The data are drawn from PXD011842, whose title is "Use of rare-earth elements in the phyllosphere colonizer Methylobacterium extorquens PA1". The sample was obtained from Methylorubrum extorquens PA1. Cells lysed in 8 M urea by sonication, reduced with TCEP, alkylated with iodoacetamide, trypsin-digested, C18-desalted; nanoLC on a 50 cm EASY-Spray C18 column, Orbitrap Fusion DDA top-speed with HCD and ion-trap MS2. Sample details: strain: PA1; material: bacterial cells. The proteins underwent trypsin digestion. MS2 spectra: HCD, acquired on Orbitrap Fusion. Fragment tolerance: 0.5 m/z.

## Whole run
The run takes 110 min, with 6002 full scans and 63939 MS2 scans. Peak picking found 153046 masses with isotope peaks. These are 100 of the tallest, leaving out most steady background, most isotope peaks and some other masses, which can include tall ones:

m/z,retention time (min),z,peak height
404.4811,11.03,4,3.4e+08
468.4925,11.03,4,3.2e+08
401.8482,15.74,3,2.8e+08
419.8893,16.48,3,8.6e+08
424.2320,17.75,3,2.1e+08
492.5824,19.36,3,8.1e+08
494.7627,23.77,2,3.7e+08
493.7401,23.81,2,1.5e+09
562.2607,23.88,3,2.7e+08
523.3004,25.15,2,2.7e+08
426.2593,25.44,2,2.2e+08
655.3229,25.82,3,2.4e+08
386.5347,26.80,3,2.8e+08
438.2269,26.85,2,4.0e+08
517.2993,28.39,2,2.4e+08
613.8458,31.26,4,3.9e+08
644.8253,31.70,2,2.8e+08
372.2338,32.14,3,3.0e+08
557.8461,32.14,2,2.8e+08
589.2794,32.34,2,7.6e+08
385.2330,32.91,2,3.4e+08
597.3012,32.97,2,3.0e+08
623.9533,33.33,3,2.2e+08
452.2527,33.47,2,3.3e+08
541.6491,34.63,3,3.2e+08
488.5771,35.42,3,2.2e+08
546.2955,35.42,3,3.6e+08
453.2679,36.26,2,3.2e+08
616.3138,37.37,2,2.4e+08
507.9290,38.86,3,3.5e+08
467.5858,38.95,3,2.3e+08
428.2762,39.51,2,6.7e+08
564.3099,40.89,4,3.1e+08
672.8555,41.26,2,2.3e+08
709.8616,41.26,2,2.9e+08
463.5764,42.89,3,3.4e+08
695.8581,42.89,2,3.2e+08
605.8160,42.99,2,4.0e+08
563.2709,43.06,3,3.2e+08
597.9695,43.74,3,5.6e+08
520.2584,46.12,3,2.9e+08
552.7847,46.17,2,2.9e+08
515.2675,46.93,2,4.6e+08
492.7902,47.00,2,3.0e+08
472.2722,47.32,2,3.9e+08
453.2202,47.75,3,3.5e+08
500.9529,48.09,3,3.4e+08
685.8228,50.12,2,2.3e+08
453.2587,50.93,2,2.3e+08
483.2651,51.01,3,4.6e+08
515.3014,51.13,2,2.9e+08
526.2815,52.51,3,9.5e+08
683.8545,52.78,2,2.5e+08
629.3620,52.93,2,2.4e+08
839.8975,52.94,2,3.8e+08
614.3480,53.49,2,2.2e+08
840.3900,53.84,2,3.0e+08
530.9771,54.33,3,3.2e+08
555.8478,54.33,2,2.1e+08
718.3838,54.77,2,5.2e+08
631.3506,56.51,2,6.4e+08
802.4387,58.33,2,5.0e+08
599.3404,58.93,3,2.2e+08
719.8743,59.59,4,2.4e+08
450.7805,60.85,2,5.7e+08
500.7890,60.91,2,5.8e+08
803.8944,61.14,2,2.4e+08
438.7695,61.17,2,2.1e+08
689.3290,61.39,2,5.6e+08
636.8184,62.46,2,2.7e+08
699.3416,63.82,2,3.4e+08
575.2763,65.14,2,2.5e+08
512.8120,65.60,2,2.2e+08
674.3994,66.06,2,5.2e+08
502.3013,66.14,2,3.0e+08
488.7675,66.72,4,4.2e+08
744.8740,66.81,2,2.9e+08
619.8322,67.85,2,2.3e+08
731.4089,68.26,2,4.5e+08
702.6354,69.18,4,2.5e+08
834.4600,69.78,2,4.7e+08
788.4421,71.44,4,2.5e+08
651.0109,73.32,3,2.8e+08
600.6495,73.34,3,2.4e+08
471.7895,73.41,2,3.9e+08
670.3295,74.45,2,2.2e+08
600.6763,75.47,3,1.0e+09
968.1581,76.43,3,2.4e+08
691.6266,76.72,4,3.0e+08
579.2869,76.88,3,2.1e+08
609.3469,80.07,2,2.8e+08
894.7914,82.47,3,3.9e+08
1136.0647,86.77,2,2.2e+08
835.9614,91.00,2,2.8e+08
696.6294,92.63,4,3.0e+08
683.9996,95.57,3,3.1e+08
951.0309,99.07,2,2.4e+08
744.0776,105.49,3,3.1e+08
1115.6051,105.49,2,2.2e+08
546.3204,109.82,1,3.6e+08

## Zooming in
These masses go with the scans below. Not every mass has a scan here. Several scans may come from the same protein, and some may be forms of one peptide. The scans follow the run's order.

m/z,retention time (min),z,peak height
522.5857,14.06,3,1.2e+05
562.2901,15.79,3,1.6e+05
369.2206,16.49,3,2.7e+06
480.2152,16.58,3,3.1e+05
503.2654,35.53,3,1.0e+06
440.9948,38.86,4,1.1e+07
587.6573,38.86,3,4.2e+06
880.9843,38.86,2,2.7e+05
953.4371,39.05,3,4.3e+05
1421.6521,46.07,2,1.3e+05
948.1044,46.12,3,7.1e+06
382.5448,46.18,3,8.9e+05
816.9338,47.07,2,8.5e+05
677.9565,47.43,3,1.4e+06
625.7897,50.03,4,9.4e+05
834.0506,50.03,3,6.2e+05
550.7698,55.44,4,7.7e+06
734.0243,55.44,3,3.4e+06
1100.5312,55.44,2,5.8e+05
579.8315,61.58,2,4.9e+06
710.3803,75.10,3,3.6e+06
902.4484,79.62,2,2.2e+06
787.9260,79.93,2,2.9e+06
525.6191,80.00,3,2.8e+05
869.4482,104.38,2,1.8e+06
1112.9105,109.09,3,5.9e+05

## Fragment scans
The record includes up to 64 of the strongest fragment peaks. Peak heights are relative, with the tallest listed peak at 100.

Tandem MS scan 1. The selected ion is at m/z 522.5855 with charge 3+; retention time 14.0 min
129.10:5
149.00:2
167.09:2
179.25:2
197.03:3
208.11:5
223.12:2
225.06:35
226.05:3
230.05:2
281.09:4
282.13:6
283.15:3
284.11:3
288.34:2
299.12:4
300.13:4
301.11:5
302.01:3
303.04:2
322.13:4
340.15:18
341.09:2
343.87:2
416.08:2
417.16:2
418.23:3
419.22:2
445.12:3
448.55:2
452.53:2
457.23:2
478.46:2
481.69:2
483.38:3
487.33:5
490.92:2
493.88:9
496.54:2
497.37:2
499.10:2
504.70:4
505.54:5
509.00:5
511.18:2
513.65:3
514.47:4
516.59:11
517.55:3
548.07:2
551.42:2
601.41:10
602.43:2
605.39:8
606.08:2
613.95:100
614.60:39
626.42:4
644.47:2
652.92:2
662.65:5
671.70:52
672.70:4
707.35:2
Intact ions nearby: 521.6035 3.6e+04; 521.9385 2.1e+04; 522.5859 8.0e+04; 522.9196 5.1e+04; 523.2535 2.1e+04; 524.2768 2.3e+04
Peptide: SHDPLGRSDGGPASGR [tentative] or SHDPIGRSDGGPASGR [tentative]
Protein: Uncharacterized protein (BK022_03290, A0A1S1P9C9, Methylorubrum extorquens)
Peak identities for the first candidate: 487.33: y5; 601.41: y7; 613.95: y13++; 671.70: y14++; 493.88: y15+++; 225.06: b2; 340.15: b3; 516.59: precursor-H2O+++; 602.43: y7 M+1

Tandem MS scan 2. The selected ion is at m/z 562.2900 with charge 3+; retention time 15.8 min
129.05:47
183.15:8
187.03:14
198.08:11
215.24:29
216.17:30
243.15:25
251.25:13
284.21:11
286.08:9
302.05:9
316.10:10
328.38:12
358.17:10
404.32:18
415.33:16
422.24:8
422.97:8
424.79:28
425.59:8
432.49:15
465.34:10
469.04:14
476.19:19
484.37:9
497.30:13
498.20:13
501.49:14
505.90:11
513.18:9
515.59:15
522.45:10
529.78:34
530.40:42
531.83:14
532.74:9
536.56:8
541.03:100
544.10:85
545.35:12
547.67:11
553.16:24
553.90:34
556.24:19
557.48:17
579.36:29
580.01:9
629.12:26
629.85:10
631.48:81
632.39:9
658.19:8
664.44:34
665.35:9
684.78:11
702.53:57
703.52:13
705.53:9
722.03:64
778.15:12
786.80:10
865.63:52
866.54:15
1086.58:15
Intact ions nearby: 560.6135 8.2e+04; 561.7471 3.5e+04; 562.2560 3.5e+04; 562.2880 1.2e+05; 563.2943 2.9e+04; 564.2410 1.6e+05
Peptide: not identified

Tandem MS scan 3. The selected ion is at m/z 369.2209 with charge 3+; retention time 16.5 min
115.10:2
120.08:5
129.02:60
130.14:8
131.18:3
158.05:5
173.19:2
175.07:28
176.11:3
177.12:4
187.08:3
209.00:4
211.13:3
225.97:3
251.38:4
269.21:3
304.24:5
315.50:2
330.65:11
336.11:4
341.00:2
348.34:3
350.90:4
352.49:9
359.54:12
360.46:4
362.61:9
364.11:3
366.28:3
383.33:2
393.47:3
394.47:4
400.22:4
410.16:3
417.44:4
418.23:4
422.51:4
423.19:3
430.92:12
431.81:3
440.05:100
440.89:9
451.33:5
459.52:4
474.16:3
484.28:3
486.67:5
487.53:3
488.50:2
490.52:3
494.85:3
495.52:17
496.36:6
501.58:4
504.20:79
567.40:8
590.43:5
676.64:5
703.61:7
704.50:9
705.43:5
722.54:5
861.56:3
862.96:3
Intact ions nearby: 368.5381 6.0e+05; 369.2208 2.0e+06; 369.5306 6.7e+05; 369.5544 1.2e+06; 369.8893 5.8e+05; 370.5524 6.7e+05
Peptide: VKGTLRFER [fairly confident]
Protein: Copper chaperone PCu(A)C (BK022_06580, A0A1S1P7X9, Methylorubrum extorquens)
Peak identities: 175.07: y1; 451.33: y3; 440.05: y7++; 504.20: y8++; 430.92: y7-H2O++; 330.65: y8-H2O+++ or y8-NH3+++; 120.08: immonium F

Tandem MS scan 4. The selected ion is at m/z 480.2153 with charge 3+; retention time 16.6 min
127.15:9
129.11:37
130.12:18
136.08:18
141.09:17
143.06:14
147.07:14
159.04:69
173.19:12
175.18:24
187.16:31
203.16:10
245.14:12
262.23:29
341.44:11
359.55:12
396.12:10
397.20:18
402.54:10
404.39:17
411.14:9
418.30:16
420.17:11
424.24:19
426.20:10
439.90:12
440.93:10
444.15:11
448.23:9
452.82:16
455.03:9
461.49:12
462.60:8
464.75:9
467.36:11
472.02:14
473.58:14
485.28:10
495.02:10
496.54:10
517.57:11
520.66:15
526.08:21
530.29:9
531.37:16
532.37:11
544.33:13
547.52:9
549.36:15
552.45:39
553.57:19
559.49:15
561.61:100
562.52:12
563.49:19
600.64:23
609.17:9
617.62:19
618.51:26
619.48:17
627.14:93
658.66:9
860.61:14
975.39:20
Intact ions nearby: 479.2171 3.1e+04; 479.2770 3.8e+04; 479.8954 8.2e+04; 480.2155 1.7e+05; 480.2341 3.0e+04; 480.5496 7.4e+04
Peptide: DAMAEEMRKDDK [confident]
Protein: Pyruvate dehydrogenase E1 component subunit beta (pdhB, A0A2N9AQK6, Methylorubrum extorquens)
Peak identities: 147.07: y1; 262.23: y2; 461.49: y7++; 526.08: y8++; 561.61: y9++; 627.14: y10++; 187.16: b2; 129.11: y1-H2O; 245.14: y2-NH3; 552.45: y9-H2O++; 159.04: a2

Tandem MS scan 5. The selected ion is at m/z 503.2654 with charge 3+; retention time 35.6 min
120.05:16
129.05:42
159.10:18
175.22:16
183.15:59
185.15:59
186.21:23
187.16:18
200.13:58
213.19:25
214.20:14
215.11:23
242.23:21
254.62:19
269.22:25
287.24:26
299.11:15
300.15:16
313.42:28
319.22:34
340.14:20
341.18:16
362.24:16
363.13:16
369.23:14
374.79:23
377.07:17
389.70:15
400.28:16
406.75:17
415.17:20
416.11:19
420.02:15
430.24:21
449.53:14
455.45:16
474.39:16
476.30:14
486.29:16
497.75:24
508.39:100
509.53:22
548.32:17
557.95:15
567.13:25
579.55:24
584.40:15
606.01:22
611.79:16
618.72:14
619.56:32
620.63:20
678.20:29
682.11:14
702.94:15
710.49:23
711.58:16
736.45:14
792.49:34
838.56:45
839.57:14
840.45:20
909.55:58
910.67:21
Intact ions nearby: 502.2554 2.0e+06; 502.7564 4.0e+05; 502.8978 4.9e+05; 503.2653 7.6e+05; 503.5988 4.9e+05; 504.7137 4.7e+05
Peptide: AQSAQIAGAMAPHVR [confident]
Protein: Tryptophan 7-halogenase (KEC54_13485, A0AAX3WNQ8, Methylorubrum extorquens)
Peak identities: 175.22: y1; 508.39: y4; 579.55: y5; 710.49: y6; 838.56: y8; 420.02: y8++; 909.55: y9; 455.45: y9++; 200.13: b2; 287.24: b3; 486.29: b5; 183.15: b2-NH3; 269.22: b3-H2O; 509.53: y4 M+1; 839.57: y8 M+1; 910.67: y9 M+1

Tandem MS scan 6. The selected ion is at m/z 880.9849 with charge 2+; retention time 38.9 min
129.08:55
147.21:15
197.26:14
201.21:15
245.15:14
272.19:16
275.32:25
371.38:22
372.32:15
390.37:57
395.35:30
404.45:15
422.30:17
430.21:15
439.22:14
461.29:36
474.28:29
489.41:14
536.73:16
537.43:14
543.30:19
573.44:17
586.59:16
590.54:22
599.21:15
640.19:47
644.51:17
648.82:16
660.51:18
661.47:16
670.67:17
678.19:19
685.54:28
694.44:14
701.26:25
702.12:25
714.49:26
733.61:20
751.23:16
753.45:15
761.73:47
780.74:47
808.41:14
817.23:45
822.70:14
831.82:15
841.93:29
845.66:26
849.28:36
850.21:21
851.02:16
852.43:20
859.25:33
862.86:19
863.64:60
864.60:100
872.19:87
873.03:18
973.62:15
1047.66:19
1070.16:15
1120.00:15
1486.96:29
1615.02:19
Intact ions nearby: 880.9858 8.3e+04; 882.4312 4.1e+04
Peptide: TIRPMDSATVVESVKK [confident]
Protein: Pyruvate dehydrogenase E1 component subunit beta (pdhB, A0A2N9AQK6, Methylorubrum extorquens)
Peak identities: 147.21: y1; 275.32: y2; 461.29: y4; 590.54: y5; 1047.66: y10; 371.38: b3; 599.21: b5; 714.49: b6; 973.62: b9; 586.59: b11++; 694.44: b13++; 1486.96: b14; 1615.02: b15; 129.08: y1-H2O; 197.26: b2-H2O; 872.19: precursor-H2O++

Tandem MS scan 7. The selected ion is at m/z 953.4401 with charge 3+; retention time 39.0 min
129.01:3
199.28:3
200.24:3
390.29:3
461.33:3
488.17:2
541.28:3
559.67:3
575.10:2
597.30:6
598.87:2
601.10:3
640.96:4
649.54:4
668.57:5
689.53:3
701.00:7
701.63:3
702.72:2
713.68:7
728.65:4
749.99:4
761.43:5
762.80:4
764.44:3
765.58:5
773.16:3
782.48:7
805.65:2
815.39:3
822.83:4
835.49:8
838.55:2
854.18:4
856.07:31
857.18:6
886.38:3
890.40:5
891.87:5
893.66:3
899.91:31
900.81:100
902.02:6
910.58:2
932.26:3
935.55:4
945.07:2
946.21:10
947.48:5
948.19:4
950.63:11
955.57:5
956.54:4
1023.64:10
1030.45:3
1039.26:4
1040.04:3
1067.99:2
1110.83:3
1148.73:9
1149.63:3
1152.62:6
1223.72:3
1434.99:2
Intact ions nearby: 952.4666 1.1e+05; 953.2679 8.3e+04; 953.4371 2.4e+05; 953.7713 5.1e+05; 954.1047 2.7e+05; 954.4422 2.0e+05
Peptide: GKPDGAAGGAPAPTPDM(+15.99)QAEGMADTSAATAK [fairly confident]
Protein: Pyruvate dehydrogenase E1 component subunit beta (pdhB, A0A2N9AQK6, Methylorubrum extorquens)
Peak identities: 390.29: y4; 461.33: y5; 649.54: y7; 835.49: y9; 1023.64: y11; 1152.62: y12; 1223.72: y13; 749.99: y15++; 856.07: y17++; 597.30: b7; 782.48: b10; 950.63: b12; 1148.73: b14; 854.18: b19++; 946.21: y19-H2O++; 1149.63: b14 M+1

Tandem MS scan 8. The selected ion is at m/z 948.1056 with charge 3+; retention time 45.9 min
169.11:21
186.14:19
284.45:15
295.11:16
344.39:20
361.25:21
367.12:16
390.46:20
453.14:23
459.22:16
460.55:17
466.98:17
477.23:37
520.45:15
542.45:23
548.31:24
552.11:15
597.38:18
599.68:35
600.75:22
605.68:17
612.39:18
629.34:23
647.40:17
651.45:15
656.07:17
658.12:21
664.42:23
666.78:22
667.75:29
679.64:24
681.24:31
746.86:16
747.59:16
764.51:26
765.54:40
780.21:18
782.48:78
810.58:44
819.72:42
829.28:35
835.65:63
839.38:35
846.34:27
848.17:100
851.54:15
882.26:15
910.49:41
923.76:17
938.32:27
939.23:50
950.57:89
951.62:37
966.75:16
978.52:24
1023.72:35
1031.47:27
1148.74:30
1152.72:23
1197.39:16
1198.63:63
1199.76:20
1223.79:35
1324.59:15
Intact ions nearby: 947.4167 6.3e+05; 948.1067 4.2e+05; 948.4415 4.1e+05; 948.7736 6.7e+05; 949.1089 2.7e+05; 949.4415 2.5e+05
Against scan 7, this peptide measures about 16.00 Da lighter. Shared peaks include that scan's b10, b12, b14, y4, y9, y11, y12 and y13. Moved by the same mass, divided by the ion's charge: that scan's b19++ to 846.34, y17++ to 848.17.
Peptide: GKPDGAAGGAPAPTPDMQAEGMADTSAATAK [fairly confident]
Protein: Pyruvate dehydrogenase E1 component subunit beta (pdhB, A0A2N9AQK6, Methylorubrum extorquens)
Peak identities: 390.46: y4; 548.31: y6; 764.51: y8; 835.65: y9; 966.75: y10; 1023.72: y11; 1152.72: y12; 1223.79: y13; 612.39: y13++; 848.17: y17++; 186.14: b2; 597.38: b7; 782.48: b10; 950.57: b12; 1148.74: b14; 681.24: b16++; 810.58: b18++; 846.34: b19++; 910.49: b20++; 939.23: b21++; 747.59: y8-NH3; 765.54: b10-NH3; 851.54: a11; 951.62: b12 M+1

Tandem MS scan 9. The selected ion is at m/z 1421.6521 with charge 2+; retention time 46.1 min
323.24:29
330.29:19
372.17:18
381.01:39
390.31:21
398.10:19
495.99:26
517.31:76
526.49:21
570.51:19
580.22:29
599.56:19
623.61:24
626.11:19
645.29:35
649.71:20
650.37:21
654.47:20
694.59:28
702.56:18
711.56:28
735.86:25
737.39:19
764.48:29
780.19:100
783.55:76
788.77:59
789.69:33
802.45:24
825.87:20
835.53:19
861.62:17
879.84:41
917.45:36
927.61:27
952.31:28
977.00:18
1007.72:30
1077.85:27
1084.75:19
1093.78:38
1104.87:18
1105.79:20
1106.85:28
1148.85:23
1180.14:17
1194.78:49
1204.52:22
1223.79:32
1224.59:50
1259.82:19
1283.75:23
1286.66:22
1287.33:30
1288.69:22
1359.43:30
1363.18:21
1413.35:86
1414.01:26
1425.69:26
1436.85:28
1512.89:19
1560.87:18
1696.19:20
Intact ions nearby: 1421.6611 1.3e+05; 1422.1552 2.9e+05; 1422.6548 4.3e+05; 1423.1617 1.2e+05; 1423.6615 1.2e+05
The same neutral mass as scan 8, in a different charge state and at about the same time. The peaks in common include scan 8's b14, y4, y9 and y13.
Peptide: GKPDGAAGGAPAPTPDMQAEGMADTSAATAK [fairly confident]
Protein: Pyruvate dehydrogenase E1 component subunit beta (pdhB, A0A2N9AQK6, Methylorubrum extorquens)
Peak identities: 390.31: y4; 649.71: y7; 835.53: y9; 1223.79: y13; 1194.78: y26++; 526.49: b6; 654.47: b8; 711.56: b9; 879.84: b11; 1148.85: b14; 623.61: b15++; 694.59: b9-NH3; 861.62: b11-H2O; 764.48: y8 or b10-H2O

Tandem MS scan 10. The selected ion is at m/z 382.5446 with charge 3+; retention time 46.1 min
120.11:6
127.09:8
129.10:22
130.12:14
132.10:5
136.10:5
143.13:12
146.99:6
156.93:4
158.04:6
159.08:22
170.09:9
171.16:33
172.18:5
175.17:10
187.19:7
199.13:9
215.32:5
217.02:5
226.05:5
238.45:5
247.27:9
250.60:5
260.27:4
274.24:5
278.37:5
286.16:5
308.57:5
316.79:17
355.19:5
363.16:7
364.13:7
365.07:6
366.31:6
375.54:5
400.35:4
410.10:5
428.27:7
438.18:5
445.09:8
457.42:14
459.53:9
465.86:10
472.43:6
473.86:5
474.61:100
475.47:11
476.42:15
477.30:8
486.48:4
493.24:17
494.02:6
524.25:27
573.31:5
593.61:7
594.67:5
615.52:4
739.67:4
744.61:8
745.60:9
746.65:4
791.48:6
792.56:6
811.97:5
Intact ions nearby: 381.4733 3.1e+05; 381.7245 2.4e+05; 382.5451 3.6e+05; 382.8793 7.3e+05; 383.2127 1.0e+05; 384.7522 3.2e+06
Peptide: no confident match

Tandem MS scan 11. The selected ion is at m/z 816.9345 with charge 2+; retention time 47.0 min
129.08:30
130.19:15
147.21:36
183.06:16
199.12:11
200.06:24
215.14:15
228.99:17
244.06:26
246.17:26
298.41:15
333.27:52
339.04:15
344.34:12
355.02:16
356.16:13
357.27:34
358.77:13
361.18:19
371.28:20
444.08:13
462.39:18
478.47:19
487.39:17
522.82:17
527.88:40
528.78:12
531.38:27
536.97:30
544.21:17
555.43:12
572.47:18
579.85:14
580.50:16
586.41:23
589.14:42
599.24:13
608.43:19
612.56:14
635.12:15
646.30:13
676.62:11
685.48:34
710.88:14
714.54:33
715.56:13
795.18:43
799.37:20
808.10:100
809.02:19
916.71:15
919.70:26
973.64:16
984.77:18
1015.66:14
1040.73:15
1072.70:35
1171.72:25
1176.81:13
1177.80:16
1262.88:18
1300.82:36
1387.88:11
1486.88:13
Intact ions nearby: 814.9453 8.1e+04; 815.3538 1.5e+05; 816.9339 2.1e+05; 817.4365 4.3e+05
Compared with scan 6, the neutral mass is about 128.10 Da lighter. Recurring here: scan 6's b3, b5, b6, b9, b11++, b14 and y1. Moved by the same mass: that scan's y4 to 333.27 (y3 here), y5 to 462.39 (y4 here), y10 to 919.70 (y9 here).
Peptide: TIRPMDSATVVESVK [confident]
Protein: Pyruvate dehydrogenase E1 component subunit beta (pdhB, A0A2N9AQK6, Methylorubrum extorquens)
Peak identities: 147.21: y1; 246.17: y2; 333.27: y3; 462.39: y4; 919.70: y9; 1262.88: y12; 215.14: b2; 371.28: b3; 599.24: b5; 714.54: b6; 973.64: b9; 487.39: b9++; 1072.70: b10; 536.97: b10++; 1171.72: b11; 586.41: b11++; 1300.82: b12; 1387.88: b13; 1486.88: b14; 129.08: y1-H2O; 808.10: precursor-H2O++; 715.56: b6 M+1

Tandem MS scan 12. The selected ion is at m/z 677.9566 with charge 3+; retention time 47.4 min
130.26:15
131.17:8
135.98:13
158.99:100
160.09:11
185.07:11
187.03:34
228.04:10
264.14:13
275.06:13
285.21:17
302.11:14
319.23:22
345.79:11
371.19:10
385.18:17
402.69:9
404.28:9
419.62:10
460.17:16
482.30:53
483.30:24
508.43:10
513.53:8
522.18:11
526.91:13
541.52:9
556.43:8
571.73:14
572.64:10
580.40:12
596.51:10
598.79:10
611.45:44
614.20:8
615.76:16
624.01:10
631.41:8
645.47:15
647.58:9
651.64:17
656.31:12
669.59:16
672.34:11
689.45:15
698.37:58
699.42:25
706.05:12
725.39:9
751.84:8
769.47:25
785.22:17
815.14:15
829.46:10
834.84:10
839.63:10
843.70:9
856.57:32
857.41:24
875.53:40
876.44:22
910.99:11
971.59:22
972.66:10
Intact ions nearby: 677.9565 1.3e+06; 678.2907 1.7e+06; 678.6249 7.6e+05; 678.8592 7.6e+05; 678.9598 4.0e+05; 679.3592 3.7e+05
Peptide: DATDKASDAWDSASEYGSR [confident]
Protein: Uncharacterized protein (BK022_03290, A0A1S1P9C9, Methylorubrum extorquens)
Peak identities: 319.23: y3; 482.30: y4; 611.45: y5; 698.37: y6; 769.47: y7; 856.57: y8; 971.59: y9; 187.03: b2; 689.45: b7; 875.53: b9; 385.18: b4-H2O or y7++; 483.30: y4 M+1; 699.42: y6 M+1; 876.44: b9 M+1; 972.66: y9 M+1

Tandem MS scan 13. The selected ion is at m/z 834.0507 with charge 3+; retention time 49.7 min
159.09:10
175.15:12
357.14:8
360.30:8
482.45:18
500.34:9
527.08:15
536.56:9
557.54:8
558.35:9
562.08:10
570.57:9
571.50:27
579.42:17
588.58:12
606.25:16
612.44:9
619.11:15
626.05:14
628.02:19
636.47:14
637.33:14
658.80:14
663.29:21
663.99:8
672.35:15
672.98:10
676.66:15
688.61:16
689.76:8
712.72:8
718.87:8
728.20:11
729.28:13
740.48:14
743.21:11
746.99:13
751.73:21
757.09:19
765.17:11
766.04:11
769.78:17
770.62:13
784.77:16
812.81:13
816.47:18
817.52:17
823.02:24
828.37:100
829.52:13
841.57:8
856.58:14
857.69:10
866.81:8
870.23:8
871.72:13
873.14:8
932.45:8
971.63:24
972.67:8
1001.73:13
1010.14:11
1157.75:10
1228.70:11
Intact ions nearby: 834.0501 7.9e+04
Against scan 12, this peptide measures about 468.28 Da heavier. Recurring here: scan 12's y4, y8 and y9.
Peptide: QALRDATDKASDAWDSASEYGSR [confident]
Protein: Uncharacterized protein (BK022_03290, A0A1S1P9C9, Methylorubrum extorquens)
Peak identities: 175.15: y1; 482.45: y4; 856.58: y8; 971.63: y9; 1228.70: y11; 751.73: y14++; 873.14: y16++; 871.72: b8; 823.02: b15++; 866.81: b16++; 1010.14: b19++; 628.02: b12-H2O++; 579.42: b11++ or y10++; 1157.75: y10 or b11; 828.37: precursor-H2O+++; 159.09: immonium W; 857.69: y8 M+1; 972.67: y9 M+1

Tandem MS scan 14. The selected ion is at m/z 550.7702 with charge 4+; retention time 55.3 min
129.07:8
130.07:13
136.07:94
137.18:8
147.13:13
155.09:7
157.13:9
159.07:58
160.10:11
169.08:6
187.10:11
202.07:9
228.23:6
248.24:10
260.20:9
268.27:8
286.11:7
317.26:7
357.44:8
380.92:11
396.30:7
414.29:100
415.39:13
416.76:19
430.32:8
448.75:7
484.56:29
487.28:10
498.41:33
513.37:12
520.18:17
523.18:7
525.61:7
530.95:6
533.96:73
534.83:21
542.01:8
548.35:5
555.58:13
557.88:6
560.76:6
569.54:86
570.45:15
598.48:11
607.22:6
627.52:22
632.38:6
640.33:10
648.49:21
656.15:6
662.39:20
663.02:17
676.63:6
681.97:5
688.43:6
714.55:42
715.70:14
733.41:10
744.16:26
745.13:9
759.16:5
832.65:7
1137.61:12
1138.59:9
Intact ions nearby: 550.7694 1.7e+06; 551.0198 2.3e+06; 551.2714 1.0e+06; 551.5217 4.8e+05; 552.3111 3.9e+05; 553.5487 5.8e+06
Peptide: VGAQHSHDYAAWYSNVPGLK [confident]
Protein: Pyruvate dehydrogenase E1 component subunit beta (pdhB, A0A2N9AQK6, Methylorubrum extorquens)
Peak identities: 147.13: y1; 260.20: y2; 317.26: y3; 414.29: y4; 513.37: y5; 627.52: y6; 714.55: y7; 157.13: b2; 228.23: b3; 416.76: b8++; 498.41: b9++; 533.96: b10++; 1137.61: b11; 569.54: b11++; 662.39: b12++; 744.16: b13++; 396.30: y4-H2O; 733.41: y13-H2O++; 129.07: a2 or y1-H2O; 136.07: immonium Y; 159.07: immonium W; 415.39: y4 M+1; 715.70: y7 M+1; 1138.59: b11 M+1

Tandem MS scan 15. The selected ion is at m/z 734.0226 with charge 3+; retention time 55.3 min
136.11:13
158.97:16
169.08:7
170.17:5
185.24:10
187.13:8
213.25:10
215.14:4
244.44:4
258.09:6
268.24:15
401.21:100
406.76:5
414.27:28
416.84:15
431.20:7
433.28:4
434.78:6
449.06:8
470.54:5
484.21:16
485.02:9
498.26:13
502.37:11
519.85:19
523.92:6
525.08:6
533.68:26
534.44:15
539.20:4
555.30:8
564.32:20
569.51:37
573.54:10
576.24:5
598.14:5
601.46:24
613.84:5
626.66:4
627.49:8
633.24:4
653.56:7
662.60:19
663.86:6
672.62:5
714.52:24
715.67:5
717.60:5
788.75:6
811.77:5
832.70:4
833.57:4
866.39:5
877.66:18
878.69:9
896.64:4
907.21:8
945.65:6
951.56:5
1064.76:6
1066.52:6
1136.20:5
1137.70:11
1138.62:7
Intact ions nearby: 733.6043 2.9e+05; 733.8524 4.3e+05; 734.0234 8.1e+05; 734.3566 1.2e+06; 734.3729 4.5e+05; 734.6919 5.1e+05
The same neutral mass as scan 14, at another charge and at about the same time. Shared peaks include that scan's b9++, b10++, b11, b11++, b12++, y4, y6 and y7.
Peptide: VGAQHSHDYAAWYSNVPGLK [confident]
Protein: Pyruvate dehydrogenase E1 component subunit beta (pdhB, A0A2N9AQK6, Methylorubrum extorquens)
Peak identities: 414.27: y4; 627.49: y6; 714.52: y7; 877.66: y8; 717.60: b7; 416.84: b8++; 498.26: b9++; 1066.52: b10; 533.68: b10++; 1137.70: b11; 569.51: b11++; 662.60: b12++; 136.11: immonium Y; 715.67: y7 M+1; 878.69: y8 M+1; 1138.62: b11 M+1

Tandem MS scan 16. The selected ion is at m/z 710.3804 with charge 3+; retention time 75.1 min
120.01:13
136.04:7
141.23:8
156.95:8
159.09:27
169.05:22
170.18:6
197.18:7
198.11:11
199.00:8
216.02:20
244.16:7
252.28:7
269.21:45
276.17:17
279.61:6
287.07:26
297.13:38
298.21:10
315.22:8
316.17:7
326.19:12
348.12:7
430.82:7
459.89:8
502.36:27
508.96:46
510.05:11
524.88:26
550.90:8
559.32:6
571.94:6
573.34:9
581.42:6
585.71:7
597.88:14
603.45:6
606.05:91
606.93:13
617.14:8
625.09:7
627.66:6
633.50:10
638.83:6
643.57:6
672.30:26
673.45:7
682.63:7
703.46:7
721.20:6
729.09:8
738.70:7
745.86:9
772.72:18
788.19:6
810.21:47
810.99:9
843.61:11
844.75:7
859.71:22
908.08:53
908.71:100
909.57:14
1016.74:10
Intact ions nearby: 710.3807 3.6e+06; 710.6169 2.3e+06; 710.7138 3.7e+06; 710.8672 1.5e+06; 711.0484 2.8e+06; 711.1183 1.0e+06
Peptide: AGSVPVEFAVESLAAKAPETR [confident]
Protein: Copper chaperone PCu(A)C (BK022_06580, A0A1S1P7X9, Methylorubrum extorquens)
Peak identities: 276.17: y2; 502.36: y4; 573.34: y5; 772.72: y7; 843.61: y8; 672.30: y13++; 745.86: y14++; 810.21: y15++; 859.71: y16++; 908.08: y17++; 606.05: y17+++; 216.02: b3; 315.22: b4; 198.11: b3-H2O; 297.13: b4-H2O; 120.01: immonium F; 844.75: y8 M+1

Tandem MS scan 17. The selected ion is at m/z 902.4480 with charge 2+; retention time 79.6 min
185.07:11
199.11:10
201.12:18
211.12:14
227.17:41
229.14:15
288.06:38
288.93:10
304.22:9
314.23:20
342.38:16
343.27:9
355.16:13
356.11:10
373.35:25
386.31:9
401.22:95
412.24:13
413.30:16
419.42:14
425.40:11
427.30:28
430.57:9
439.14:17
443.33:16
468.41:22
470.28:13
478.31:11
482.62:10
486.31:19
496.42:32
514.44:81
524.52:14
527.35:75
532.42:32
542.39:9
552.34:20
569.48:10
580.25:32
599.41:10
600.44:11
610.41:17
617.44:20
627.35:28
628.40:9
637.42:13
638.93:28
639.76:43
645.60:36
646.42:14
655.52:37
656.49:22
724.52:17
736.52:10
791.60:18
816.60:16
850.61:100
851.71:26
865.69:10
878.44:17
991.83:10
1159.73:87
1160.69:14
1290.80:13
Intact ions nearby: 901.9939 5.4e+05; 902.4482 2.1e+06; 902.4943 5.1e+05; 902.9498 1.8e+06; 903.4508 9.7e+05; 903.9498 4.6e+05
Peptide: ATDILMPALSPTMEEGK [confident]
Protein: Pyruvate dehydrogenase E1 component subunit beta (pdhB, A0A2N9AQK6, Methylorubrum extorquens)
Peak identities: 791.60: y7; 878.44: y8; 991.83: y9; 1159.73: y11; 580.25: y11++; 1290.80: y12; 816.60: y15++; 288.06: b3; 401.22: b4; 514.44: b5; 645.60: b6; 627.35: b6-H2O; 724.52: b7-H2O; 373.35: a4; 486.31: a5; 617.44: a6; 496.42: b5-H2O or y9++; 628.40: b6-H2O M+1; 646.42: b6 M+1; 1160.69: y11 M+1

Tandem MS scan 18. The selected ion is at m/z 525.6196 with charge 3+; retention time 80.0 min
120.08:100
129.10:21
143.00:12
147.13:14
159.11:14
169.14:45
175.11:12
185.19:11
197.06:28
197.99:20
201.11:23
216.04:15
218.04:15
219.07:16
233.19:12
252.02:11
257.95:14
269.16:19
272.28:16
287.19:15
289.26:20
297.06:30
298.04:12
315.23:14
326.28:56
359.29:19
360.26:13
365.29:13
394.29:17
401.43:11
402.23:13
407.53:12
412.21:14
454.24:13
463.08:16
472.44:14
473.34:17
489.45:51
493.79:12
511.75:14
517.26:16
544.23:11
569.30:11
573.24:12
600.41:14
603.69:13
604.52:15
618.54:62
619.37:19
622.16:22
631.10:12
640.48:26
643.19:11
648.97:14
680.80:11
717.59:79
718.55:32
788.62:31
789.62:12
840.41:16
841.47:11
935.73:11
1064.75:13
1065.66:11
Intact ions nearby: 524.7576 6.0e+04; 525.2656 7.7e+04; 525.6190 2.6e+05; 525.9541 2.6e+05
Against scan 16, the neutral mass is about 554.28 Da lighter. Shared peaks include that scan's b4. Moved by the same mass, divided by the ion's charge: scan 16's y8 to 289.26 (y3 here), y17++ to 631.10 (y12++ here).
Peptide: AGSVPVEFAVESLAAK [confident]
Protein: Copper chaperone PCu(A)C (BK022_06580, A0A1S1P7X9, Methylorubrum extorquens)
Peak identities: 147.13: y1; 289.26: y3; 489.45: y5; 618.54: y6; 717.59: y7; 359.29: y7++; 788.62: y8; 935.73: y9; 1064.75: y10; 631.10: y12++; 680.80: y13++; 129.10: b2; 315.23: b4; 640.48: b7; 272.28: y3-NH3; 472.44: y5-NH3; 394.29: b5-H2O or b8++; 120.08: immonium F; 619.37: y6 M+1; 718.55: y7 M+1; 789.62: y8 M+1

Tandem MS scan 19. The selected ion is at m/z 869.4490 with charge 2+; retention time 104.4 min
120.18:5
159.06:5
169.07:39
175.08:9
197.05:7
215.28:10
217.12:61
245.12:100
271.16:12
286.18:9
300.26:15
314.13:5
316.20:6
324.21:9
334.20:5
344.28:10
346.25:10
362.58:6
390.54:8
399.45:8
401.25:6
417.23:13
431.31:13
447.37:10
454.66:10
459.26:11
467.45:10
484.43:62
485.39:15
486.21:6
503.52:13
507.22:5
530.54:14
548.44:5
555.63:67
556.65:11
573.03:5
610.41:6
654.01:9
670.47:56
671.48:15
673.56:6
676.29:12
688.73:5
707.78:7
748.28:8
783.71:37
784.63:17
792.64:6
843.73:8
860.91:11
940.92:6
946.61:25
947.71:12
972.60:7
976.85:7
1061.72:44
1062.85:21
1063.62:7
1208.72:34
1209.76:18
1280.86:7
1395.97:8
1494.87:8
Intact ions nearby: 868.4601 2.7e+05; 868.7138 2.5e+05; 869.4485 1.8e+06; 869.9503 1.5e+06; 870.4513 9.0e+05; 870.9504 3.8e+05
Peptide: LMVDAFDYLDAPVLR [confident]
Protein: Pyruvate dehydrogenase E1 component subunit beta (pdhB, A0A2N9AQK6, Methylorubrum extorquens)
Peak identities: 175.08: y1; 484.43: y4; 555.63: y5; 670.47: y6; 783.71: y7; 946.61: y8; 1061.72: y9; 1208.72: y10; 245.12: b2; 344.28: b3; 459.26: b4; 530.54: b5; 792.64: b7; 271.16: y2-NH3; 467.45: y4-NH3; 217.12: a2; 316.20: a3; 431.31: a4; 120.18: immonium F; 485.39: y4 M+1; 556.65: y5 M+1; 671.48: y6 M+1; 784.63: y7 M+1; 947.71: y8 M+1; 1062.85: y9 M+1; 1209.76: y10 M+1

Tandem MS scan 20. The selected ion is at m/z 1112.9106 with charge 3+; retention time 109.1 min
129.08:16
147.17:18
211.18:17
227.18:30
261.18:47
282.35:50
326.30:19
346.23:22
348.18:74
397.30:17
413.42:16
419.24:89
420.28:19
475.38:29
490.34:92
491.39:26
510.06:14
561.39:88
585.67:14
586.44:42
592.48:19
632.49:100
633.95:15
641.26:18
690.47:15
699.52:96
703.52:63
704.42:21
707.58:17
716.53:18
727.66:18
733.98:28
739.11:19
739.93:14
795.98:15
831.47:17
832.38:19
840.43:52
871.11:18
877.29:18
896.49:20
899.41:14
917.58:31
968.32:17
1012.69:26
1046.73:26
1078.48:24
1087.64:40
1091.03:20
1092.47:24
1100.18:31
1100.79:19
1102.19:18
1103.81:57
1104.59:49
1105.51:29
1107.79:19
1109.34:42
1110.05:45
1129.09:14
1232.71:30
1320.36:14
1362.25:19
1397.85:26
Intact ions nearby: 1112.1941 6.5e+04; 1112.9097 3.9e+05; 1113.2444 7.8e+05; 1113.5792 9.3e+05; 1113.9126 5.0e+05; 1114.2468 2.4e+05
Peptide: ILVADGTENVAVNTPIAIIAEEGEDVAAAAASGGK [confident]
Protein: Pyruvate dehydrogenase E1 component subunit beta (pdhB, A0A2N9AQK6, Methylorubrum extorquens)
Peak identities: 147.17: y1; 261.18: y3; 348.18: y4; 419.24: y5; 490.34: y6; 561.39: y7; 632.49: y8; 703.52: y9; 917.58: y11; 1046.73: y12; 1103.81: y13; 1232.71: y14; 1078.48: y23++; 227.18: b2; 326.30: b3; 397.30: b4; 1012.69: b10; 1397.85: b14; 699.52: b14++; 840.43: b17++; 896.49: b9-NH3 or b18++; 420.28: y5 M+1; 491.39: y6 M+1; 704.42: y9 M+1

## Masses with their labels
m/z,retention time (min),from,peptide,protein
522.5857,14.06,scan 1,SHDPLGRSDGGPASGR (I or L uncertain),Uncharacterized protein (A0A1S1P9C9)
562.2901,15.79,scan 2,unknown,-
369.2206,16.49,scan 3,VKGTLRFER,Copper chaperone PCu(A)C (A0A1S1P7X9)
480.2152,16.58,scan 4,DAMAEEMRKDDK,pdhB
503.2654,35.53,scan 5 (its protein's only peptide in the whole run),AQSAQIAGAMAPHVR,Tryptophan 7-halogenase (A0AAX3WNQ8) (rests on one peptide)
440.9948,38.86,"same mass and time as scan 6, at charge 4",TIRPMDSATVVESVKK,pdhB
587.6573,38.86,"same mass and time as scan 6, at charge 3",TIRPMDSATVVESVKK,pdhB
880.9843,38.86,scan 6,TIRPMDSATVVESVKK,pdhB
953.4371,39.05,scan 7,GKPDGAAGGAPAPTPDM(+15.99)QAEGMADTSAATAK,pdhB
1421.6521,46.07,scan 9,GKPDGAAGGAPAPTPDMQAEGMADTSAATAK,pdhB
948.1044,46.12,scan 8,GKPDGAAGGAPAPTPDMQAEGMADTSAATAK,pdhB
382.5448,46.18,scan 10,unknown,-
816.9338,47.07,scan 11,TIRPMDSATVVESVK,pdhB
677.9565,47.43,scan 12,DATDKASDAWDSASEYGSR,Uncharacterized protein (A0A1S1P9C9)
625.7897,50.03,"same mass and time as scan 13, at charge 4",QALRDATDKASDAWDSASEYGSR,Uncharacterized protein (A0A1S1P9C9)
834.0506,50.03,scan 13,QALRDATDKASDAWDSASEYGSR,Uncharacterized protein (A0A1S1P9C9)
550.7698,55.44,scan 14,VGAQHSHDYAAWYSNVPGLK,pdhB
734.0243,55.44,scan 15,VGAQHSHDYAAWYSNVPGLK,pdhB
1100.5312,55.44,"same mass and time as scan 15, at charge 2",VGAQHSHDYAAWYSNVPGLK,pdhB
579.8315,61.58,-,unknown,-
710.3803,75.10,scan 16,AGSVPVEFAVESLAAKAPETR,Copper chaperone PCu(A)C (A0A1S1P7X9)
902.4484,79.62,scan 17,ATDILMPALSPTMEEGK,pdhB
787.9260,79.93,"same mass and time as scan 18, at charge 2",AGSVPVEFAVESLAAK,Copper chaperone PCu(A)C (A0A1S1P7X9)
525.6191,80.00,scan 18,AGSVPVEFAVESLAAK,Copper chaperone PCu(A)C (A0A1S1P7X9)
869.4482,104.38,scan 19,LMVDAFDYLDAPVLR,pdhB
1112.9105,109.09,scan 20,ILVADGTENVAVNTPIAIIAEEGEDVAAAAASGGK,pdhB

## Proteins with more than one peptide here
- Scans 1, 12 and 13: 3 peptides of Uncharacterized protein (BK022_03290, A0A1S1P9C9, Methylorubrum extorquens). These scans cover residues 46-61 and 76-98 of its 155 residues.
- Scans 3, 16 and 18: 3 peptides of Copper chaperone PCu(A)C (BK022_06580, A0A1S1P7X9, Methylorubrum extorquens). These scans cover residues 128-157 of its 174 residues.
- Scans 4, 6, 7, 8, 9, 11, 14, 15, 17, 19 and 20: 8 peptides of Pyruvate dehydrogenase E1 component subunit beta (pdhB, A0A2N9AQK6, Methylorubrum extorquens). These scans cover residues 2-18, 59-124, 168-179, 281-300, 394-409 and 433-447 of its 482 residues.